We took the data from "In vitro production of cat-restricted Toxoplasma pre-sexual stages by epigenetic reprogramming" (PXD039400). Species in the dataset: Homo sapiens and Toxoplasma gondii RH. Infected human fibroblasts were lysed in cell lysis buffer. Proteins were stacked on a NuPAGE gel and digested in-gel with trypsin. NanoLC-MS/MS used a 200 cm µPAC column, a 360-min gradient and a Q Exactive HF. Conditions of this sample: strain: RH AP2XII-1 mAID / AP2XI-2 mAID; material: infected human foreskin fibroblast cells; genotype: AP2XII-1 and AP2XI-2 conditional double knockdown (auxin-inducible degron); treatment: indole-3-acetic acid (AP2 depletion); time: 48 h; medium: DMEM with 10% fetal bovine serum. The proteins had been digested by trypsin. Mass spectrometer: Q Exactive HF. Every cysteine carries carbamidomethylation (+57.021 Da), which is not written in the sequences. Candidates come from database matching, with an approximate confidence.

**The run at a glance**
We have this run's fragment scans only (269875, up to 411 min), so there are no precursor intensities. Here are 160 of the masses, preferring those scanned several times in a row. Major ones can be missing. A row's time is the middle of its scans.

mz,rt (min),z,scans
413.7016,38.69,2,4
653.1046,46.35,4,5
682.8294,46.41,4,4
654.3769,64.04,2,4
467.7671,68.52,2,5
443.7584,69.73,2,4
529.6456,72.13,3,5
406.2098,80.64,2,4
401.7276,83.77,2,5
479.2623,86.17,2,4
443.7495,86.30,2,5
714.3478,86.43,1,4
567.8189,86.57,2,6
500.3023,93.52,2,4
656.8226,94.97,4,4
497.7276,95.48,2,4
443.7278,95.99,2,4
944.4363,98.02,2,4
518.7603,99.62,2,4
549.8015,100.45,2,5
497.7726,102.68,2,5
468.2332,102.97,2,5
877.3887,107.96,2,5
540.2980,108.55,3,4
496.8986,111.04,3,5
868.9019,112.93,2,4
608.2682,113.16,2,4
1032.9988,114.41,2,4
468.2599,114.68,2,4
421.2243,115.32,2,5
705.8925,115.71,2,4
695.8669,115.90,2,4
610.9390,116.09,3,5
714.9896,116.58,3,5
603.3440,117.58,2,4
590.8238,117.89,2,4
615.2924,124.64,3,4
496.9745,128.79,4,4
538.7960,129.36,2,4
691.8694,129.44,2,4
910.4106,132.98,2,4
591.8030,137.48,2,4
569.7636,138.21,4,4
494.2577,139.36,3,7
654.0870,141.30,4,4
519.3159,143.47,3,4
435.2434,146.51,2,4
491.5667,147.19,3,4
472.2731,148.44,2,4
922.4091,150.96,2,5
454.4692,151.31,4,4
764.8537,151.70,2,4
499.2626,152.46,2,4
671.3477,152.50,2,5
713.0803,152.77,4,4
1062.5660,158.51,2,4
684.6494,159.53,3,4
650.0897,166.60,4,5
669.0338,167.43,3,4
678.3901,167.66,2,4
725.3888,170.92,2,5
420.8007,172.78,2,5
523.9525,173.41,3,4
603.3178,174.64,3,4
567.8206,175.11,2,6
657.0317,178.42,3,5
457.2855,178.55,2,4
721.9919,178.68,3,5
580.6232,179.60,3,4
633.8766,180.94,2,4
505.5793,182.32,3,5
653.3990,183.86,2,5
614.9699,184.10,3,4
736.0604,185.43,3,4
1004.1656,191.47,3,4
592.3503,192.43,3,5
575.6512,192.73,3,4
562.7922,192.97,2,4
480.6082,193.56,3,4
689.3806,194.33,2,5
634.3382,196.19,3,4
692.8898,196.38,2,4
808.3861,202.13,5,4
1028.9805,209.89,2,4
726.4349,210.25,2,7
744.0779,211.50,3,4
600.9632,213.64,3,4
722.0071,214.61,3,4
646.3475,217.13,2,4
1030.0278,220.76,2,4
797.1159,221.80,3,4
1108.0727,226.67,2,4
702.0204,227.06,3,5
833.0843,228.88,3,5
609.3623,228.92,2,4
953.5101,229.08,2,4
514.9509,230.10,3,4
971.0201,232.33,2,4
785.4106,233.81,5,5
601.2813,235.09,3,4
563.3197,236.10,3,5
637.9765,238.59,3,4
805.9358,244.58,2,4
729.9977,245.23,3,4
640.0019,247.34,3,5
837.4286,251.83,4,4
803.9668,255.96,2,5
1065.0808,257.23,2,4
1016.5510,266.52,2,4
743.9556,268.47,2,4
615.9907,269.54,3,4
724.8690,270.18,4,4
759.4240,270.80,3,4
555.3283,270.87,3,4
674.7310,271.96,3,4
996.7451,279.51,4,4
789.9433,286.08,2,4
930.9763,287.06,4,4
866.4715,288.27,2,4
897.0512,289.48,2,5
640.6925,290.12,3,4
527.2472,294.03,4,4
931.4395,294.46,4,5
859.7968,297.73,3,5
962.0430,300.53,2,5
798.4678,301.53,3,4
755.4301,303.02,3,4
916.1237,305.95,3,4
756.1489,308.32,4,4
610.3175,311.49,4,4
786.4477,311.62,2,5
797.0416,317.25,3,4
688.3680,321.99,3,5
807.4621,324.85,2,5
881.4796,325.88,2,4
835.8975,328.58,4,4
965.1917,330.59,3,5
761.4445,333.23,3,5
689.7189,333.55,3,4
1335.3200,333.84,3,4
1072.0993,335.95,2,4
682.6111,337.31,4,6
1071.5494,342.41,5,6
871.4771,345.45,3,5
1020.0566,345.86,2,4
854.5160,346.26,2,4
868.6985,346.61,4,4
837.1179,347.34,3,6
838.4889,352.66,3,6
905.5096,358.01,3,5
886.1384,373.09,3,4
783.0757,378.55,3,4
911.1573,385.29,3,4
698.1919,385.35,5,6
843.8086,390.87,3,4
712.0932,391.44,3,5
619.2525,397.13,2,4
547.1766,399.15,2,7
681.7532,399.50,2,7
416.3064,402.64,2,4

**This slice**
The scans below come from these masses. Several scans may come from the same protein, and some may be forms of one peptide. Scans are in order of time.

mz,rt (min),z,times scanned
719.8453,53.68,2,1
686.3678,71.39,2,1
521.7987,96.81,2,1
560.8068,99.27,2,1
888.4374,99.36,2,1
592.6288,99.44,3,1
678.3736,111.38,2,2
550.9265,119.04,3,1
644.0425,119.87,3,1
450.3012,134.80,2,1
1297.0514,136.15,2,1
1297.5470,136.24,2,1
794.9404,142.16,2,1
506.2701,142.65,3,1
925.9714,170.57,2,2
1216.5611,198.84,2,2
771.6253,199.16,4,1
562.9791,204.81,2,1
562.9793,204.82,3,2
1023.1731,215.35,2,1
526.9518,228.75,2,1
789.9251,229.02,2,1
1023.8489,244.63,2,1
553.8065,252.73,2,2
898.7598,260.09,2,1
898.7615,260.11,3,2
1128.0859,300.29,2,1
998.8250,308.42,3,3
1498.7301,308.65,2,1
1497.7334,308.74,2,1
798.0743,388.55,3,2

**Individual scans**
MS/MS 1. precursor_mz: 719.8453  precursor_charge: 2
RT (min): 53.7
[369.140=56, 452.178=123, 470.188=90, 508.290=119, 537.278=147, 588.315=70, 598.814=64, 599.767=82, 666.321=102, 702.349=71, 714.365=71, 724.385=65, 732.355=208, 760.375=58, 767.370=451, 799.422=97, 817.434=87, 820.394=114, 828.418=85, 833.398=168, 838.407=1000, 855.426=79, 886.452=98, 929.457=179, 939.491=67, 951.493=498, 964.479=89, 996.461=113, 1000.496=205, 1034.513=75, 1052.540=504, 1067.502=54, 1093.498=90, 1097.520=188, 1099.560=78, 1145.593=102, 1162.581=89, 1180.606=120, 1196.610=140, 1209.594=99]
What each peak is: 838.407 y7, 1052.540 y9, 951.493 y8, 767.370 y6, 537.278 y4, 1180.606 y10, 820.394 y7-H2O, 666.321 y5, 470.188 b4-H2O, 1162.581 y10-H2O, 369.140 b3-H2O
Candidate: EEQTLATEYAQR
Confidence: 0.99
Another precursor seems to contribute: VEITYTPSDGTQK (2+, m/z 719.86): 732.355 y7, 833.398 y8, 996.461 y9, 1097.520 y10

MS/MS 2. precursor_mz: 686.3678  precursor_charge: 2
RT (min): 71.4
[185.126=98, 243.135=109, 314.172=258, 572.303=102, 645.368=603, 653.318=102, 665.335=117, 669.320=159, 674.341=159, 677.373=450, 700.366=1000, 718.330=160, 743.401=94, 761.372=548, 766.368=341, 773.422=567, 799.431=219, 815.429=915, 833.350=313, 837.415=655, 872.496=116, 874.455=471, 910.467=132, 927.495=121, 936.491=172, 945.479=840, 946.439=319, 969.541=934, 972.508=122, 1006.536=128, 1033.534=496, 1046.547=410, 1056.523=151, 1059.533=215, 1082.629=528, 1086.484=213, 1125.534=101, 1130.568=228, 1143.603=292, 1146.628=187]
What each peak is: 969.541 y9-CH4SO, 837.415 y7, 773.422 y7-CH4SO, 1082.629 y10-CH4SO, 1033.534 y9, 677.373 prec-H2O^2+, 766.368 y6, 1146.628 y10, 936.491 y8, 665.335 y5
Candidate: QPLPVATETM[Oxidation]LR
Confidence: 0.99

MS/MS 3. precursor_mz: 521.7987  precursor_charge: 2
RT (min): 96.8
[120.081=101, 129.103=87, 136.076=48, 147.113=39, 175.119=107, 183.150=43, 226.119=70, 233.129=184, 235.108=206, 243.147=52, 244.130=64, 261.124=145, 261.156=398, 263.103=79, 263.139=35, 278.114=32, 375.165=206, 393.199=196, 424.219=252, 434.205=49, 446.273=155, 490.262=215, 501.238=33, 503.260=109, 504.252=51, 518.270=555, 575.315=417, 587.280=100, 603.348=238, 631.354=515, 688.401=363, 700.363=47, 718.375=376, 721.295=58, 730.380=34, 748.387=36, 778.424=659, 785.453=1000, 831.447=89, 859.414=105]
What each peak is: 785.453 y7, 575.315 y5, 688.401 y6, 446.273 y4, 175.119 y1
Candidate: SGLPLEASLR
Confidence: 0.99

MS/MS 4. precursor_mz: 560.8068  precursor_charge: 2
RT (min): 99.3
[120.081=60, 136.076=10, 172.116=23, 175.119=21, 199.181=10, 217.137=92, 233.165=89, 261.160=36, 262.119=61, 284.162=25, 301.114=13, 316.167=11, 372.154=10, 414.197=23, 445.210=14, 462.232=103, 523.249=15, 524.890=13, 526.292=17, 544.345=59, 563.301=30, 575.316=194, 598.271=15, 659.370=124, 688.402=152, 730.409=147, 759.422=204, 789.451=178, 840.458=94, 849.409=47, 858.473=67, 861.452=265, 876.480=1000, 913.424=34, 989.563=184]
What each peak is: 876.480 y8, 575.316 y5, 989.563 y9, 789.451 y7, 688.402 y6, 462.232 y4, 217.137 a2, 858.473 y8-H2O, 175.119 y1, 445.210 y4-NH3
Candidate: MLSTLLSAER
Confidence: 0.99

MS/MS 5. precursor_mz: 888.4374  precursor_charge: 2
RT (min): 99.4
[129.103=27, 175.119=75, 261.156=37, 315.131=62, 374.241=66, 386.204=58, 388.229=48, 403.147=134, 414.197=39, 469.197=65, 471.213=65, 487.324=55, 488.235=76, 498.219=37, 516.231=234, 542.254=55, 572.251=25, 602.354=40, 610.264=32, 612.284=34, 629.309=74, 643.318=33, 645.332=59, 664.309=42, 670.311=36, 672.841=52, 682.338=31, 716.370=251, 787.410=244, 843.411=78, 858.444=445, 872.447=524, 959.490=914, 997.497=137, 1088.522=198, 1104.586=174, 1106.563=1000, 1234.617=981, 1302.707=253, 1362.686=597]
What each peak is: 1106.563 y11, 1234.617 y12, 959.490 y10, 1362.686 y13, 858.444 y9, 716.370 y7, 787.410 y8, 175.119 y1, 315.131 b4, 645.332 y6, 386.204 a5, 542.254 b6, 672.841 y13-H2O^2+, 388.229 y4, 414.197 b5, 670.311 b7
Candidate: AAGDVQQFTAAAQEAAAR
Confidence: 0.99

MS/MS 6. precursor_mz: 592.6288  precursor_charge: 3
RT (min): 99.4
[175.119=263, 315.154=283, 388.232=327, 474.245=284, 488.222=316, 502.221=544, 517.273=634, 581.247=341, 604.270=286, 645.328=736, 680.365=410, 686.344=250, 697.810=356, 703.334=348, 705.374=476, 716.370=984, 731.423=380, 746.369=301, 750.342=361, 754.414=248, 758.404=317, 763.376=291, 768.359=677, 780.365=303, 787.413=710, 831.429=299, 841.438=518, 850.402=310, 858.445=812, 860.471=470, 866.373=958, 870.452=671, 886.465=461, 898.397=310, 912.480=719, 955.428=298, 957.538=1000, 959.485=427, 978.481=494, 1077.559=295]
Same neutral mass as scan 5, at another charge and at about the same time. Recurring here: scan 5's y1, y4, y6, y7, y8, y9 and y10.
What each peak is: 716.370 y7, 858.445 y9, 645.328 y6, 787.413 y8, 517.273 y5, 959.485 y10, 388.232 y4, 175.119 y1
Candidate: AAGDVQQFTAAAQEAAAR
Confidence: 0.90

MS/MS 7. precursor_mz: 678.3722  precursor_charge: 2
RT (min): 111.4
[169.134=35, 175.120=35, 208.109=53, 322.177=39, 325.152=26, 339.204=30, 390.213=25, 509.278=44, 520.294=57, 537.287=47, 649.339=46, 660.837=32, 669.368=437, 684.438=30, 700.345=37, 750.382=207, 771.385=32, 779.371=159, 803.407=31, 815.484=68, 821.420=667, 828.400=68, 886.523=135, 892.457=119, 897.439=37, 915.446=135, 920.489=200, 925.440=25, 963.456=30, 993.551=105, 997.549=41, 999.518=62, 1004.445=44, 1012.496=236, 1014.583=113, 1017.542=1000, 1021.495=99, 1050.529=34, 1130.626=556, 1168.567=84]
Compared with scan 2, this peptide measures about 15.99 Da lighter. Shifted by that mass: that scan's y5 to 649.339, y6 to 750.382, y7 to 821.420, y8 to 920.489, y9 to 1017.542.
What each peak is: 1017.542 y9, 821.420 y7, 1130.626 y10, 669.368 prec-H2O^2+, 750.382 y6, 920.489 y8, 520.294 y4, 208.109 b2-H2O, 649.339 y5, 509.278 y9^2+, 322.177 b3-NH3, 175.120 y1, 1050.529 b10-H2O, 803.407 y7-H2O, 339.204 b3
Candidate: QPLPVATETMLR
Confidence: 0.99

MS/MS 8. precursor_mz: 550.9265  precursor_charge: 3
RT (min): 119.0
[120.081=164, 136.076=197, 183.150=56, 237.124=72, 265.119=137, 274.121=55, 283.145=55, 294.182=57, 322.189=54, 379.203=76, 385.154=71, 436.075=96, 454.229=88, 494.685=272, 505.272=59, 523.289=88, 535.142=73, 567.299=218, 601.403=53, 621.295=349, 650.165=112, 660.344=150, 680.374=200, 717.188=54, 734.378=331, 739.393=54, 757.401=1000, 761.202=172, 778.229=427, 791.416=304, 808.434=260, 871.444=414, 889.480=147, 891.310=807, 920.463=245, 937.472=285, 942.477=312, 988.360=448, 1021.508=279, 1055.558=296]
What each peak is: 757.401 y6, 1021.508 y8, 920.463 y7, 136.076 imm(Y), 120.081 imm(F), 660.344 y5, 523.289 y4, 379.203 y6^2+, 505.272 y4-H2O, 739.393 y6-H2O
Candidate: GDFFYTYPHQFTK
Confidence: 0.90

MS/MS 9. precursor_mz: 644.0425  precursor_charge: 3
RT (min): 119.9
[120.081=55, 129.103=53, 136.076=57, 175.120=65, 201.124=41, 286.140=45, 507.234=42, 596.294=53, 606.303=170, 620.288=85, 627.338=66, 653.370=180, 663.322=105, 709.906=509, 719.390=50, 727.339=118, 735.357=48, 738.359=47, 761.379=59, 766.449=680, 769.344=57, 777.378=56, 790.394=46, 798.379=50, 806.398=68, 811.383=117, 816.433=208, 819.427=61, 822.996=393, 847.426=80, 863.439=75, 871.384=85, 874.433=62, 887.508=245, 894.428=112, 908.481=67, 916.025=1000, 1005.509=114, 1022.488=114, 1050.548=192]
What each peak is: 916.025 y16^2+, 766.449 y13^2+, 709.906 y12^2+, 822.996 y14^2+, 887.508 y15^2+, 816.433 y7, 1050.548 y9, 653.370 y11^2+, 606.303 y5, 175.120 y1, 129.103 a2, 719.390 y6, 286.140 b3, 507.234 y4
Candidate: VGELLLVRPHPIVACTR
Confidence: 0.99

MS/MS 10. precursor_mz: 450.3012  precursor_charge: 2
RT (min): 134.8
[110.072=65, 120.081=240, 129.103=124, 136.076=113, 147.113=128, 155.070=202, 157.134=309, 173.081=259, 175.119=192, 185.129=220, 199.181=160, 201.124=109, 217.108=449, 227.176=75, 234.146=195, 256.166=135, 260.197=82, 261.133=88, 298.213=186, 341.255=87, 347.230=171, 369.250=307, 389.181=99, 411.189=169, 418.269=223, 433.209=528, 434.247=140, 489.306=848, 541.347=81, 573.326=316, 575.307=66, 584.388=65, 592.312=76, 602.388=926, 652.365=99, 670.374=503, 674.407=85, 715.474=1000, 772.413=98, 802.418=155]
What each peak is: 715.474 y7, 602.388 y6, 489.306 y5, 157.134 a2, 369.250 internal LIAA, 418.269 y4, 185.129 b2, 234.146 y2, 298.213 b3, 347.230 y3, 199.181 internal LL-CO, 256.166 internal IAA, 147.113 y1, 129.103 y1-H2O, 201.124 y4-NH3^2+, 227.176 internal LL
Candidate: ALLIAALSK
Confidence: 0.99

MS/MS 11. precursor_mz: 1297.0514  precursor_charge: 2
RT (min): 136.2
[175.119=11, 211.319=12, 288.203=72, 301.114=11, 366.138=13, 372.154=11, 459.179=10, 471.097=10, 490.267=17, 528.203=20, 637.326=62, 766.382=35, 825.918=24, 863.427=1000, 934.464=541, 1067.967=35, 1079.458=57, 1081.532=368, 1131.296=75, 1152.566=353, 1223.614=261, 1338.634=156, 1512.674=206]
What each peak is: 863.427 y7, 934.464 y8, 1081.532 y9, 1152.566 y10, 1223.614 y11, 1512.674 y14, 1338.634 y12, 288.203 y2, 637.326 y5, 766.382 y6, 528.203 b7-H2O, 490.267 y4, 372.154 b5, 301.114 b4, 175.119 y1, 459.179 b6
Candidate: GGDAASSGTCSESSDAAFAPEFSDLR selected as M+1
Confidence: 0.99

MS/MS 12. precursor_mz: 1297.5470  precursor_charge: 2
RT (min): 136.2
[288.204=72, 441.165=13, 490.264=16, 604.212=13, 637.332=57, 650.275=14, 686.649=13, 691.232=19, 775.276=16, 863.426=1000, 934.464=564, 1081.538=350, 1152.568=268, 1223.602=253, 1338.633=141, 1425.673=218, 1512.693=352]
What each peak is: 863.426 y7, 934.464 y8, 1512.693 y14, 1081.538 y9, 1152.568 y10, 1223.602 y11, 1425.673 y13, 1338.633 y12, 288.204 y2, 637.332 y5, 490.264 y4
Candidate: GGDAASSGTCSESSDAAFAPEFSDLR selected as M+2
Confidence: 0.90

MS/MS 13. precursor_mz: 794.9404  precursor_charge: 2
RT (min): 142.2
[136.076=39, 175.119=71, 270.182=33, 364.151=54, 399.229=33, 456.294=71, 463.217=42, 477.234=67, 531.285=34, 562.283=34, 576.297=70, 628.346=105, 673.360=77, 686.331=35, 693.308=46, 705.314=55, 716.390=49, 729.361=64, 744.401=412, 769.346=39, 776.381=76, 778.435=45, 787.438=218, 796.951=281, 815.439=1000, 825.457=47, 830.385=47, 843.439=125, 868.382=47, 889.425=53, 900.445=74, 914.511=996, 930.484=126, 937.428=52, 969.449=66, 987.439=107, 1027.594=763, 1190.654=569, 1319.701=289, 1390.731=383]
What each peak is: 815.439 y8, 914.511 y9, 1027.594 y10, 1190.654 y11, 744.401 y7, 1390.731 y13, 1319.701 y12, 673.360 y6, 175.119 y1, 477.234 internal AEYL, 364.151 internal AEY, 463.217 internal VAEY, 136.076 imm(Y), 562.283 b5, 399.229 b4, 270.182 b3
Candidate: VVAEYLVAAQEAAVR
Confidence: 0.99

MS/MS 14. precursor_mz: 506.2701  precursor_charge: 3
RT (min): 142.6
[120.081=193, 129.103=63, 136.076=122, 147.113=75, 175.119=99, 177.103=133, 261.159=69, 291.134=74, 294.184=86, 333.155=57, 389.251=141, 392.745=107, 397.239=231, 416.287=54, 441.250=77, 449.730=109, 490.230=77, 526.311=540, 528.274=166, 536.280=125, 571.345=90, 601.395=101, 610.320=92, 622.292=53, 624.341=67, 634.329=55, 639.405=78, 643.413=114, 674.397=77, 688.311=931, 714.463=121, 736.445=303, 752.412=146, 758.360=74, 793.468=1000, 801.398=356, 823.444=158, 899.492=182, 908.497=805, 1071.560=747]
What each peak is: 793.468 y7, 908.497 y8, 1071.560 y9, 526.311 y4, 736.445 y6, 397.239 y7^2+, 120.081 imm(F), 389.251 y3, 177.103 a2, 536.280 y9^2+, 136.076 imm(Y), 175.119 y1, 333.155 b3
Candidate: GFQIYDGPIHLTR
Confidence: 0.99

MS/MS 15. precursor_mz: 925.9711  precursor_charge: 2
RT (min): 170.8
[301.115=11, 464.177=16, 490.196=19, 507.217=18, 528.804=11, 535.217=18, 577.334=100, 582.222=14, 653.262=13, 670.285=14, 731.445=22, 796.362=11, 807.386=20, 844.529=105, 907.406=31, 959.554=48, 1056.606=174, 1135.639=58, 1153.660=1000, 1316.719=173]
What each peak is: none made
Candidate: no peptide assigned

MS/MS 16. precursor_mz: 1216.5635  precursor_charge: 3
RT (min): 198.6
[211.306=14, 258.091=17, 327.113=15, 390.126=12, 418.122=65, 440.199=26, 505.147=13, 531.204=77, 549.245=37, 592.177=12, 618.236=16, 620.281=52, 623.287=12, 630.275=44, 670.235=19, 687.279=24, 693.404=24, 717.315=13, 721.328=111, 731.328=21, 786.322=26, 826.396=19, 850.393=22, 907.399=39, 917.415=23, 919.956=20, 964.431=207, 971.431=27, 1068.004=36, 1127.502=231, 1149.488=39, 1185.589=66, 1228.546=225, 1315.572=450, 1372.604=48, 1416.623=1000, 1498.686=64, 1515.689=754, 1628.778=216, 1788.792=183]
What each peak is: none made
Candidate: none found
Some peaks fit a peptide that may have been co-isolated: LVSSPCCIVTSTYGWTANMER (2+, m/z 1216.56): 549.245 y4, 620.281 y5, 721.328 y6, 964.431 y8, 1228.546 y10, 1315.572 y11, 1416.623 y12, 1515.689 y13, 1628.778 y14

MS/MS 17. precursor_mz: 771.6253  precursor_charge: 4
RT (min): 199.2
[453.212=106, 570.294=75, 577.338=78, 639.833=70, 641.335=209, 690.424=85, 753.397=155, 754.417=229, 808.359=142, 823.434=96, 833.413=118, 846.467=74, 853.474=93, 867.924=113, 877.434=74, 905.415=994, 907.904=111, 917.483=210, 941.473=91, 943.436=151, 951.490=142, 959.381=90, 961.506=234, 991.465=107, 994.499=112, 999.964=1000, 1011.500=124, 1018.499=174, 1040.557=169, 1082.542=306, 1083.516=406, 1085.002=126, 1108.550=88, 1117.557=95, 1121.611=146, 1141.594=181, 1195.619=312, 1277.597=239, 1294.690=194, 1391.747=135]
What each peak is: 999.964 b18^2+, 754.417 y6, 917.483 y7, 641.335 y5, 1141.594 b11, 1040.557 b10, 753.397 b14^2+, 1391.747 b13, 833.413 b15^2+, 867.924 b16-H2O^2+, 577.338 y5-CH4SO, 570.294 y4, 639.833 b12^2+
Candidate: IAMSRPDVAVTHINCSMDPAYIAYM[Oxidation]LK
Confidence: 0.90
Another precursor seems to contribute: KPADLEEIDALVIPGGESTAMR (3+, m/z 771.40): 808.359 y8, 905.415 y9, 1011.500 b9, 1018.499 y10, 1082.542 b10, 1195.619 b11, 1294.690 b12

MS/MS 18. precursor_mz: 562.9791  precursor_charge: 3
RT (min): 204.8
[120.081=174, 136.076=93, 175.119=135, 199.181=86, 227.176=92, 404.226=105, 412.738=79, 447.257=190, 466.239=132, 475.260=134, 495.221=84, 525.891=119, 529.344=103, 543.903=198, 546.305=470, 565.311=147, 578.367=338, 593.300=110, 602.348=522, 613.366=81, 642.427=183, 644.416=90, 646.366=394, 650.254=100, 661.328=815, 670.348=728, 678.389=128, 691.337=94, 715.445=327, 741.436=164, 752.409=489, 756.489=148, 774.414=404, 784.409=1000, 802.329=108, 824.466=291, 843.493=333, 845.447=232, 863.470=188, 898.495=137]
What each peak is: 661.328 y7, 546.305 y6, 774.414 y8, 578.367 b5, 824.466 b7-H2O, 845.447 y9, 741.436 b6, 175.119 y1, 475.260 y5, 404.226 y4, 136.076 imm(Y), 412.738 b7-H2O^2+
Candidate: HLTLLYTALDAASAAR
Confidence: 0.99

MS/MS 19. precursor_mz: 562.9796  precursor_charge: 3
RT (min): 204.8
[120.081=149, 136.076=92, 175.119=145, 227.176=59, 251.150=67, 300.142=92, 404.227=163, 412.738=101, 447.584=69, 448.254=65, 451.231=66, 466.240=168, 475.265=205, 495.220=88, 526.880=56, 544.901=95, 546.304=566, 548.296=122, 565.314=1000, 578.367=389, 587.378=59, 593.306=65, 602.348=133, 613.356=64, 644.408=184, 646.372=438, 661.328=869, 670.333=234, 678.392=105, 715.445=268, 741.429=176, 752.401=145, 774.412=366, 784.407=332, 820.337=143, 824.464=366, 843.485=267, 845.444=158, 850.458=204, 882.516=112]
The same precursor as scan 18 and at about the same time. The peaks in common include scan 18's b6, y1, y4, y5, y6, y7, y8 and y9.
What each peak is: 661.328 y7, 546.304 y6, 578.367 b5, 774.412 y8, 824.464 b7-H2O, 475.265 y5, 741.429 b6, 404.227 y4, 845.444 y9, 175.119 y1, 412.738 b7-H2O^2+, 136.076 imm(Y), 251.150 b2, 448.254 b8-H2O^2+, 227.176 internal LL
Candidate: HLTLLYTALDAASAAR
Confidence: 0.99

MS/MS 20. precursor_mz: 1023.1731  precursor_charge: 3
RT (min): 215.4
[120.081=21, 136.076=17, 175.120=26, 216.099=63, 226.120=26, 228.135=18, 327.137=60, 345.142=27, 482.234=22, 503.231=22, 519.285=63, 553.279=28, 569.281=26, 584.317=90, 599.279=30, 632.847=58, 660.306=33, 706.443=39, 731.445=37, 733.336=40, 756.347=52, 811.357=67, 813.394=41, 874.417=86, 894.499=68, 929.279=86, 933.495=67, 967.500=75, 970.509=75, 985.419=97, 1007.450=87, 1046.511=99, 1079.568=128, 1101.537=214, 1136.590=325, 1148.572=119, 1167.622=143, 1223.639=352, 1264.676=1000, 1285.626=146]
What each peak is: 1223.639 y13, 1136.590 y12, 1079.568 y11, 1148.572 y24^2+, 894.499 y8, 519.285 y5, 216.099 internal ASG, 731.445 y7, 345.142 b3, 175.120 y1, 120.081 imm(F), 136.076 imm(Y)
Candidate: ESQVPQ[Deamidated]TPLSPFQTGSSASGGGAYLVSSLGR selected as M+1
Confidence: 0.50
Not ruled out: ESQVPQTPLSPFQTGSSASGGGAYLVSSLGR selected as M+2, probability 0.25; ESQ[Deamidated]VPQTPLSPFQTGSSASGGGAYLVSSLGR selected as M+1, probability 0.10; ESQVPQTPLSPFQ[Deamidated]TGSSASGGGAYLVSSLGR selected as M+1, probability 0.05
A deamidated peptide is hard to tell from a heavier isotope of the unmodified one.

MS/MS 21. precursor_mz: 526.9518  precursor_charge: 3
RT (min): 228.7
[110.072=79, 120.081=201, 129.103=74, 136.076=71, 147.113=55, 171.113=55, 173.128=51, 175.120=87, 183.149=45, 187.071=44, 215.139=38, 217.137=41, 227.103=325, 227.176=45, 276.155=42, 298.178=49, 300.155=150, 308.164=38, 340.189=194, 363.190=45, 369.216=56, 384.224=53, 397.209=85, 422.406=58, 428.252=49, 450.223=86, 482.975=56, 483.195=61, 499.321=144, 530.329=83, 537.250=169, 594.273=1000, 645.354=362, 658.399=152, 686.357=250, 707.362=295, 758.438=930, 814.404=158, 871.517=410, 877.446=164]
What each peak is: 594.273 y6, 707.362 y7, 120.081 imm(F), 537.250 y5, 877.446 y9, 450.223 y4, 129.103 y1-H2O, 369.216 internal PTGL, 147.113 y1, 363.190 y3, 276.155 y2
Candidate: VSPTGLFGLLGSSSEK
Confidence: 0.99

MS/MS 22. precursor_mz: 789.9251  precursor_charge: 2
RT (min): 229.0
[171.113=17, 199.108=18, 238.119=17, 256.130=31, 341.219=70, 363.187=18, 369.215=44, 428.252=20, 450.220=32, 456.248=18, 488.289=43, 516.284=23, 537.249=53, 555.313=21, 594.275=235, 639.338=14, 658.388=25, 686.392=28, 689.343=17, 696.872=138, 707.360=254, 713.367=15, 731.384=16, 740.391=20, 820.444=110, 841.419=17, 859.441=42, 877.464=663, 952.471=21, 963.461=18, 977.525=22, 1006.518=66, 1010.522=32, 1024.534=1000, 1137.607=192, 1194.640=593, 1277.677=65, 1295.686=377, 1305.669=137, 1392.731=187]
The same neutral mass as scan 21, in a different charge state and at about the same time. The peaks in common include scan 21's y3, y4, y5, y6, y7 and y9.
What each peak is: 1024.534 y10, 877.464 y9, 1194.640 y12, 1295.686 y13, 707.360 y7, 594.275 y6, 1137.607 y11, 1392.731 y14, 696.872 y14^2+, 820.444 y8, 341.219 internal GLLG, 1006.518 y10-H2O, 1277.677 y13-H2O, 537.249 y5, 369.215 internal PTGL, 859.441 y9-H2O, 450.220 y4, 256.130 internal PTG, 516.284 internal PTGLF, 555.313 b6, 740.391 y15^2+, 199.108 internal PT, 363.187 y3, 238.119 internal PTG-H2O, 689.343 y7-H2O, 171.113 internal GL, 731.384 y15-H2O^2+, 639.338 y13-H2O^2+
Candidate: VSPTGLFGLLGSSSEK
Confidence: 0.99

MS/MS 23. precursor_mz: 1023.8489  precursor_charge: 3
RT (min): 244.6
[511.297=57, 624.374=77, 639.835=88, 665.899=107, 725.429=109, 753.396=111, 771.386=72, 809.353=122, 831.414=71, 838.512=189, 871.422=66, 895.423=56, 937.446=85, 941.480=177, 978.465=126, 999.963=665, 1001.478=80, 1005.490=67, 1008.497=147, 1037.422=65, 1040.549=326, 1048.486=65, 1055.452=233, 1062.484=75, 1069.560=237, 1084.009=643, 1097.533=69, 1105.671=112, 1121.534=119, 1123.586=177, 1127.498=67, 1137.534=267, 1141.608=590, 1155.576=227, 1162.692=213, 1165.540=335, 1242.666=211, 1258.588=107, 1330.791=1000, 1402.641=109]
What each peak is: 999.963 b18^2+, 1084.009 b20^2+, 1141.608 b11, 1165.540 b21^2+, 1040.549 b10, 1069.560 y9, 941.480 b9, 1123.586 b11-H2O, 753.396 b14^2+, 639.835 b12^2+, 771.386 b7, 1048.486 b19^2+, 895.423 y15^2+
Candidate: IAMSRPDVAVTHINCSMDPAYIAYMLK selected as M+2
Confidence: 0.90

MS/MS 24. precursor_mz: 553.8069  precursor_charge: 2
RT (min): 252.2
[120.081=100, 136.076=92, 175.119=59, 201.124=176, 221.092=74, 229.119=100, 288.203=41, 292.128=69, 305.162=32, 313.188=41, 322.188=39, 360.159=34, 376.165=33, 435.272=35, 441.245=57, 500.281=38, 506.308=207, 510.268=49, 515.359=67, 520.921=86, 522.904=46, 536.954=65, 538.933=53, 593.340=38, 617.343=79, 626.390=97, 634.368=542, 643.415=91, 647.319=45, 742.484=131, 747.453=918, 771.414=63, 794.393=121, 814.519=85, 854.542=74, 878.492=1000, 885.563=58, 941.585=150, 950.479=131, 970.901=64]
What each peak is: 878.492 y7, 747.453 y6, 634.368 y5, 506.308 y4, 201.124 a2, 120.081 imm(F), 229.119 b2, 617.343 y5-NH3, 175.119 y1, 313.188 internal LQA, 322.188 y2, 435.272 y3, 360.159 b3, 305.162 y2-NH3
Candidate: DLMLQALFR
Confidence: 0.99

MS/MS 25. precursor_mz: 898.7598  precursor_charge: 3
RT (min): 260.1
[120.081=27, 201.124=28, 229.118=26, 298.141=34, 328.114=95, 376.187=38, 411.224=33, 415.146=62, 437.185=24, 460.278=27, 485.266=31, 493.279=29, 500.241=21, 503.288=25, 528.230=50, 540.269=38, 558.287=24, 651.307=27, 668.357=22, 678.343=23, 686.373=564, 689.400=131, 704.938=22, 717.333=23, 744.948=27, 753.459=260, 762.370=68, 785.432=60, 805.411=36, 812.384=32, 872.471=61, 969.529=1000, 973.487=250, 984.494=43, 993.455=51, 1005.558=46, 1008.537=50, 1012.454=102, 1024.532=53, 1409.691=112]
What each peak is: 969.529 y9, 686.373 y6, 328.114 internal PDD, 415.146 internal SPDD, 872.471 y8, 785.432 y7, 376.187 b3, 540.269 internal PEALE, 298.141 internal PEA, 411.224 internal PEAL, 485.266 y9^2+, 201.124 a2, 651.307 b6, 120.081 imm(F), 460.278 y4, 229.118 b2, 668.357 y6-H2O
Candidate: DLFFGACDATVSPDDLPSVPEALEK selected as M+1
Confidence: 0.90

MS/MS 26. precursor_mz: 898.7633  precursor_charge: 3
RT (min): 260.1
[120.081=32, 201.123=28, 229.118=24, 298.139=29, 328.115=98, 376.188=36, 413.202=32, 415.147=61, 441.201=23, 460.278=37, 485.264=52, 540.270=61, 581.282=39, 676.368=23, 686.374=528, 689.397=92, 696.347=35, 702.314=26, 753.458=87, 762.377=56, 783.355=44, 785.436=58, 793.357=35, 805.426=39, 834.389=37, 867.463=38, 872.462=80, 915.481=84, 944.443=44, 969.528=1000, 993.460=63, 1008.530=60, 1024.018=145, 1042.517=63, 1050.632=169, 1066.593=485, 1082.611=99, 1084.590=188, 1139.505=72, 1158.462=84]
What each peak is: 969.528 y9, 686.374 y6, 1082.611 y10, 328.115 internal PDD, 415.147 internal SPDD, 540.270 internal PEALE, 785.436 y7, 485.264 y9^2+, 460.278 y4, 376.188 b3, 120.081 imm(F), 413.202 internal DLPS, 298.139 internal PEA, 201.123 a2, 229.118 b2, 441.201 internal PDDL
Candidate: DLFFGACDATVSPDDLPSVPEALEK selected as M+1
Confidence: 0.90

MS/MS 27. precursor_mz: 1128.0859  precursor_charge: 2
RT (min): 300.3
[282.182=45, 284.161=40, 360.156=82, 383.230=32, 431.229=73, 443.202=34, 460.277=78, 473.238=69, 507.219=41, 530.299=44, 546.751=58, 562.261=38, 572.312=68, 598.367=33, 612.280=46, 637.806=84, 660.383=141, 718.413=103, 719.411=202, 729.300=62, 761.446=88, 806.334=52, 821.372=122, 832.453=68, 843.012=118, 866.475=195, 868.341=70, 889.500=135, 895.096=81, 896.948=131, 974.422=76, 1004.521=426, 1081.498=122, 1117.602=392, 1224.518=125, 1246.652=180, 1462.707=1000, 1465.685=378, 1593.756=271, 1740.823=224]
What each peak is: 1462.707 y13, 1004.521 y9, 1117.602 y10, 1593.756 y14, 1740.823 y15, 1246.652 y11, 660.383 y6, 889.500 y8, 761.446 y7, 460.277 y4, 282.182 b3-H2O
Candidate: VISLTFMSEELDQTSLAELK selected as M+1
Confidence: 0.99

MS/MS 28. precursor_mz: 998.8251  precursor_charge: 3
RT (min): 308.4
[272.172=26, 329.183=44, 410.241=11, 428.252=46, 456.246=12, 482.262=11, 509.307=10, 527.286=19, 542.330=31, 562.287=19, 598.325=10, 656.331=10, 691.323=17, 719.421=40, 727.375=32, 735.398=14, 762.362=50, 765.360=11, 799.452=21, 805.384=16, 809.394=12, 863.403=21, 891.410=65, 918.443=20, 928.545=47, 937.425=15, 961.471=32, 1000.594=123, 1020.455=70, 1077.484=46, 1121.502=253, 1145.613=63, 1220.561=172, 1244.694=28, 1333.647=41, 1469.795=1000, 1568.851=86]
What each peak is: 1121.502 y10, 1220.561 y11, 1020.455 y9, 891.410 y8, 762.362 y7, 428.252 a5, 1333.647 y12, 727.375 b8, 961.471 b10, 527.286 b6, 562.287 y5, 691.323 y6, 456.246 b5, 598.325 b7
Candidate: AALEAAAEYADLTTAAQLVTEEAEQESAK
Confidence: 0.90

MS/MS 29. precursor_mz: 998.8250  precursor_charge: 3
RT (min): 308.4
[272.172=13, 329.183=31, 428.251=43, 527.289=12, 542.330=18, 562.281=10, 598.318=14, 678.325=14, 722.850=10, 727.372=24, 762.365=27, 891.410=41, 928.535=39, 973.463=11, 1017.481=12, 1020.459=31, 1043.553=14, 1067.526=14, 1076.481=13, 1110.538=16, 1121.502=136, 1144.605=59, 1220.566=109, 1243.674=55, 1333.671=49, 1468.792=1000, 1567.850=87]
The same precursor as scan 28 and at about the same time. The peaks in common include scan 28's b8, y5, y7, y8, y9, y10, y11 and y12.
What each peak is: 1121.502 y10, 1220.566 y11, 1333.671 y12, 891.410 y8, 1020.459 y9, 762.365 y7, 727.372 b8, 598.318 b7, 1076.481 b11, 1017.481 y19^2+, 527.289 b6, 562.281 y5, 722.850 y13-NH3^2+
Candidate: AALEAAAEYADLTTAAQLVTEEAEQESAK
Confidence: 0.90
Another precursor seems to contribute: TVQVVPQVTDAIQAWIAR (2+, m/z 998.06): 329.183 b3, 428.251 b4, 928.535 y8, 1468.792 y13

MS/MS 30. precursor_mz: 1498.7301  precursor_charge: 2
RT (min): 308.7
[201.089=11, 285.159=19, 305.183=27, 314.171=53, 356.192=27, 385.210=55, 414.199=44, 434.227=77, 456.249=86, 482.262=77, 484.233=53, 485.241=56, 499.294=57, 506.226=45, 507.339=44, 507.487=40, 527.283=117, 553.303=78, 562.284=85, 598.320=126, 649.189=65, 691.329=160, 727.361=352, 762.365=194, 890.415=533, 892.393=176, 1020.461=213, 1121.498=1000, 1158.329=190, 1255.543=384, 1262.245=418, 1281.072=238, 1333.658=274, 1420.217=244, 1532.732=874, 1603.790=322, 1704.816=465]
What each peak is: 1121.498 y10, 1532.732 y14, 890.415 b9, 1704.816 y16, 727.361 b8, 1603.790 y15, 1333.658 y12, 1020.461 y9, 762.365 y7, 691.329 y6, 598.320 b7, 527.283 b6, 456.249 b5, 562.284 y5, 434.227 y4, 385.210 b4, 314.171 internal ALE, 305.183 y3, 201.089 internal EA
Candidate: AALEAAAEYADLTTAAQLVTEEAEQESAK selected as M+2
Confidence: 0.99

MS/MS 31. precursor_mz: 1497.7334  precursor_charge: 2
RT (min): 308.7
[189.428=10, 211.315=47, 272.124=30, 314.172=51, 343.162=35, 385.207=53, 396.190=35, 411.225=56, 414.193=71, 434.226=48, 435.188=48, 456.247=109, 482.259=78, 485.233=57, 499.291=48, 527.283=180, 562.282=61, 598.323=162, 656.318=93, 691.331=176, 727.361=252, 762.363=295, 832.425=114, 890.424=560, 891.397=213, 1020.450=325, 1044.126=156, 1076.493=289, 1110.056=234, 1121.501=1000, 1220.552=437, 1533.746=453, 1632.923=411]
The same neutral mass as scan 29, at another charge and at about the same time. Shared peaks include that scan's b8, b11, y5, y7, y8, y9, y10 and y11.
What each peak is: 1121.501 y10, 890.424 b9, 1533.746 b16, 1220.552 y11, 1020.450 y9, 762.363 y7, 1076.493 b11, 727.361 b8, 891.397 y8, 527.283 b6, 691.331 y6, 598.323 b7, 456.247 b5, 562.282 y5, 385.207 b4, 314.172 internal ALE, 434.226 y4, 435.188 internal AAEY, 499.291 a6, 343.162 internal EAAA, 272.124 internal EAA
Candidate: AALEAAAEYADLTTAAQLVTEEAEQESAK
Confidence: 0.99

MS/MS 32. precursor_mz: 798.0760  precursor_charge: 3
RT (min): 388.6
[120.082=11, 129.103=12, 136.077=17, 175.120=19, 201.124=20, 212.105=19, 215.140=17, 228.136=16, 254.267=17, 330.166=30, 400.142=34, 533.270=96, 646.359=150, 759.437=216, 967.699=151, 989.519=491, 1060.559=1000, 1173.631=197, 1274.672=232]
What each peak is: 1060.559 y9, 989.519 y8, 1274.672 y11, 759.437 y6, 1173.631 y10, 646.359 y5, 533.270 y4, 400.142 b5-H2O, 201.124 internal SL, 175.120 y1, 215.140 internal TL, 228.136 internal VQ
Candidate: GSASDLCSLVQTLATELLQTER
Confidence: 0.90

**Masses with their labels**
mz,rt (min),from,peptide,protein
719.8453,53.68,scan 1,EEQTLATEYAQR,Glyceraldehyde-3-phosphate dehydrogenase GAPDH2 (A0A7J6K7D1)
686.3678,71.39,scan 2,QPLPVATETM[Oxidation]LR,Duplicated carbonic anhydrase (B9Q161)
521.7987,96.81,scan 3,SGLPLEASLR,Pre-rRNA processing protein (V4ZJY9)
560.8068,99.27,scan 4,MLSTLLSAER,Duplicated carbonic anhydrase (B9Q161)
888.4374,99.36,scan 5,AAGDVQQFTAAAQEAAAR,Glyceraldehyde-3-phosphate dehydrogenase GAPDH2 (A0A7J6K7D1)
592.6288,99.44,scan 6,AAGDVQQFTAAAQEAAAR,Glyceraldehyde-3-phosphate dehydrogenase GAPDH2 (A0A7J6K7D1)
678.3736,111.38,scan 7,QPLPVATETMLR,Duplicated carbonic anhydrase (B9Q161)
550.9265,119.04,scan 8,GDFFYTYPHQFTK,Duplicated carbonic anhydrase (B9Q161)
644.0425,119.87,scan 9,VGELLLVRPHPIVACTR,Pre-rRNA processing protein (V4ZJY9)
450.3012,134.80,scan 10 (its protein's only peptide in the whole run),ALLIAALSK,Putative transmembrane protein (V4ZEN1) (rests on one peptide)
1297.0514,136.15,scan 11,GGDAASSGTCSESSDAAFAPEFSDLR selected as M+1,Glyceraldehyde-3-phosphate dehydrogenase GAPDH2 (A0A7J6K7D1)
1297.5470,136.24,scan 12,GGDAASSGTCSESSDAAFAPEFSDLR selected as M+2,Glyceraldehyde-3-phosphate dehydrogenase GAPDH2 (A0A7J6K7D1)
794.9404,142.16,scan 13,VVAEYLVAAQEAAVR,Glyceraldehyde-3-phosphate dehydrogenase GAPDH2 (A0A7J6K7D1)
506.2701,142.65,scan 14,GFQIYDGPIHLTR,CEMIP2
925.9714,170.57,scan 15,unassigned,-
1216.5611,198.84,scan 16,unassigned,-
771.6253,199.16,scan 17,IAMSRPDVAVTHINCSMDPAYIAYM[Oxidation]LK,Glyceraldehyde-3-phosphate dehydrogenase GAPDH2 (A0A7J6K7D1)
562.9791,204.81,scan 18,HLTLLYTALDAASAAR,Pre-rRNA processing protein (V4ZJY9)
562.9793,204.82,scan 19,HLTLLYTALDAASAAR,Pre-rRNA processing protein (V4ZJY9)
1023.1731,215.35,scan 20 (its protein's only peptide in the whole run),ESQVPQ[Deamidated]TPLSPFQTGSSASGGGAYLVSSLGR selected as M+1 (uncertain),Putative transmembrane protein (V4ZEN1) (rests on one peptide)
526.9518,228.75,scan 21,VSPTGLFGLLGSSSEK,Glyceraldehyde-3-phosphate dehydrogenase GAPDH2 (A0A7J6K7D1)
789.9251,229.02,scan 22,VSPTGLFGLLGSSSEK,Glyceraldehyde-3-phosphate dehydrogenase GAPDH2 (A0A7J6K7D1)
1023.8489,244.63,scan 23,IAMSRPDVAVTHINCSMDPAYIAYMLK selected as M+2,Glyceraldehyde-3-phosphate dehydrogenase GAPDH2 (A0A7J6K7D1)
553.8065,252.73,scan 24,DLMLQALFR,Pre-rRNA processing protein (V4ZJY9)
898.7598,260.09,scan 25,DLFFGACDATVSPDDLPSVPEALEK selected as M+1,Glyceraldehyde-3-phosphate dehydrogenase GAPDH2 (A0A7J6K7D1)
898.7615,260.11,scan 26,DLFFGACDATVSPDDLPSVPEALEK selected as M+1,Glyceraldehyde-3-phosphate dehydrogenase GAPDH2 (A0A7J6K7D1)
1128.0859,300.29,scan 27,VISLTFMSEELDQTSLAELK selected as M+1,Duplicated carbonic anhydrase (B9Q161)
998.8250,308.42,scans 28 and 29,AALEAAAEYADLTTAAQLVTEEAEQESAK,Glyceraldehyde-3-phosphate dehydrogenase GAPDH2 (A0A7J6K7D1)
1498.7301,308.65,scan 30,AALEAAAEYADLTTAAQLVTEEAEQESAK selected as M+2,Glyceraldehyde-3-phosphate dehydrogenase GAPDH2 (A0A7J6K7D1)
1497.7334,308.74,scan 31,AALEAAAEYADLTTAAQLVTEEAEQESAK,Glyceraldehyde-3-phosphate dehydrogenase GAPDH2 (A0A7J6K7D1)
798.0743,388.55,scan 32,GSASDLCSLVQTLATELLQTER,Glyceraldehyde-3-phosphate dehydrogenase GAPDH2 (A0A7J6K7D1)

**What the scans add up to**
- Scans 1, 5, 6, 11, 12, 13, 17, 21, 22, 23, 25, 26, 28, 29, 30, 31 and 32: 9 peptides of Glyceraldehyde-3-phosphate dehydrogenase GAPDH2 (TGRH88_082060, A0A7J6K7D1, Toxoplasma gondii). These scans cover residues 111-140, 198-248, 269-283, 309-337, 524-545, 626-641 and 663-689 of its 995 residues.
- Scans 2, 4, 7, 8 and 27: 4 peptides of Duplicated carbonic anhydrase (BN1205_053880, B9Q161, Toxoplasma gondii). These scans cover residues 181-193, 315-334, 341-350 and 406-417 of its 519 residues.
- Scans 3, 9, 18, 19 and 24: 4 peptides of Pre-rRNA processing protein (TGVEG_225125, V4ZJY9, Toxoplasma gondii). These scans cover residues 1927-1943, 2135-2144 and 2712-2736 of its 2863 residues.
- Scans 10 and 20: 2 peptides of Putative transmembrane protein (BN1205_080860, V4ZEN1, Toxoplasma gondii). These scans cover residues 64-72 and 91-121 of its 329 residues.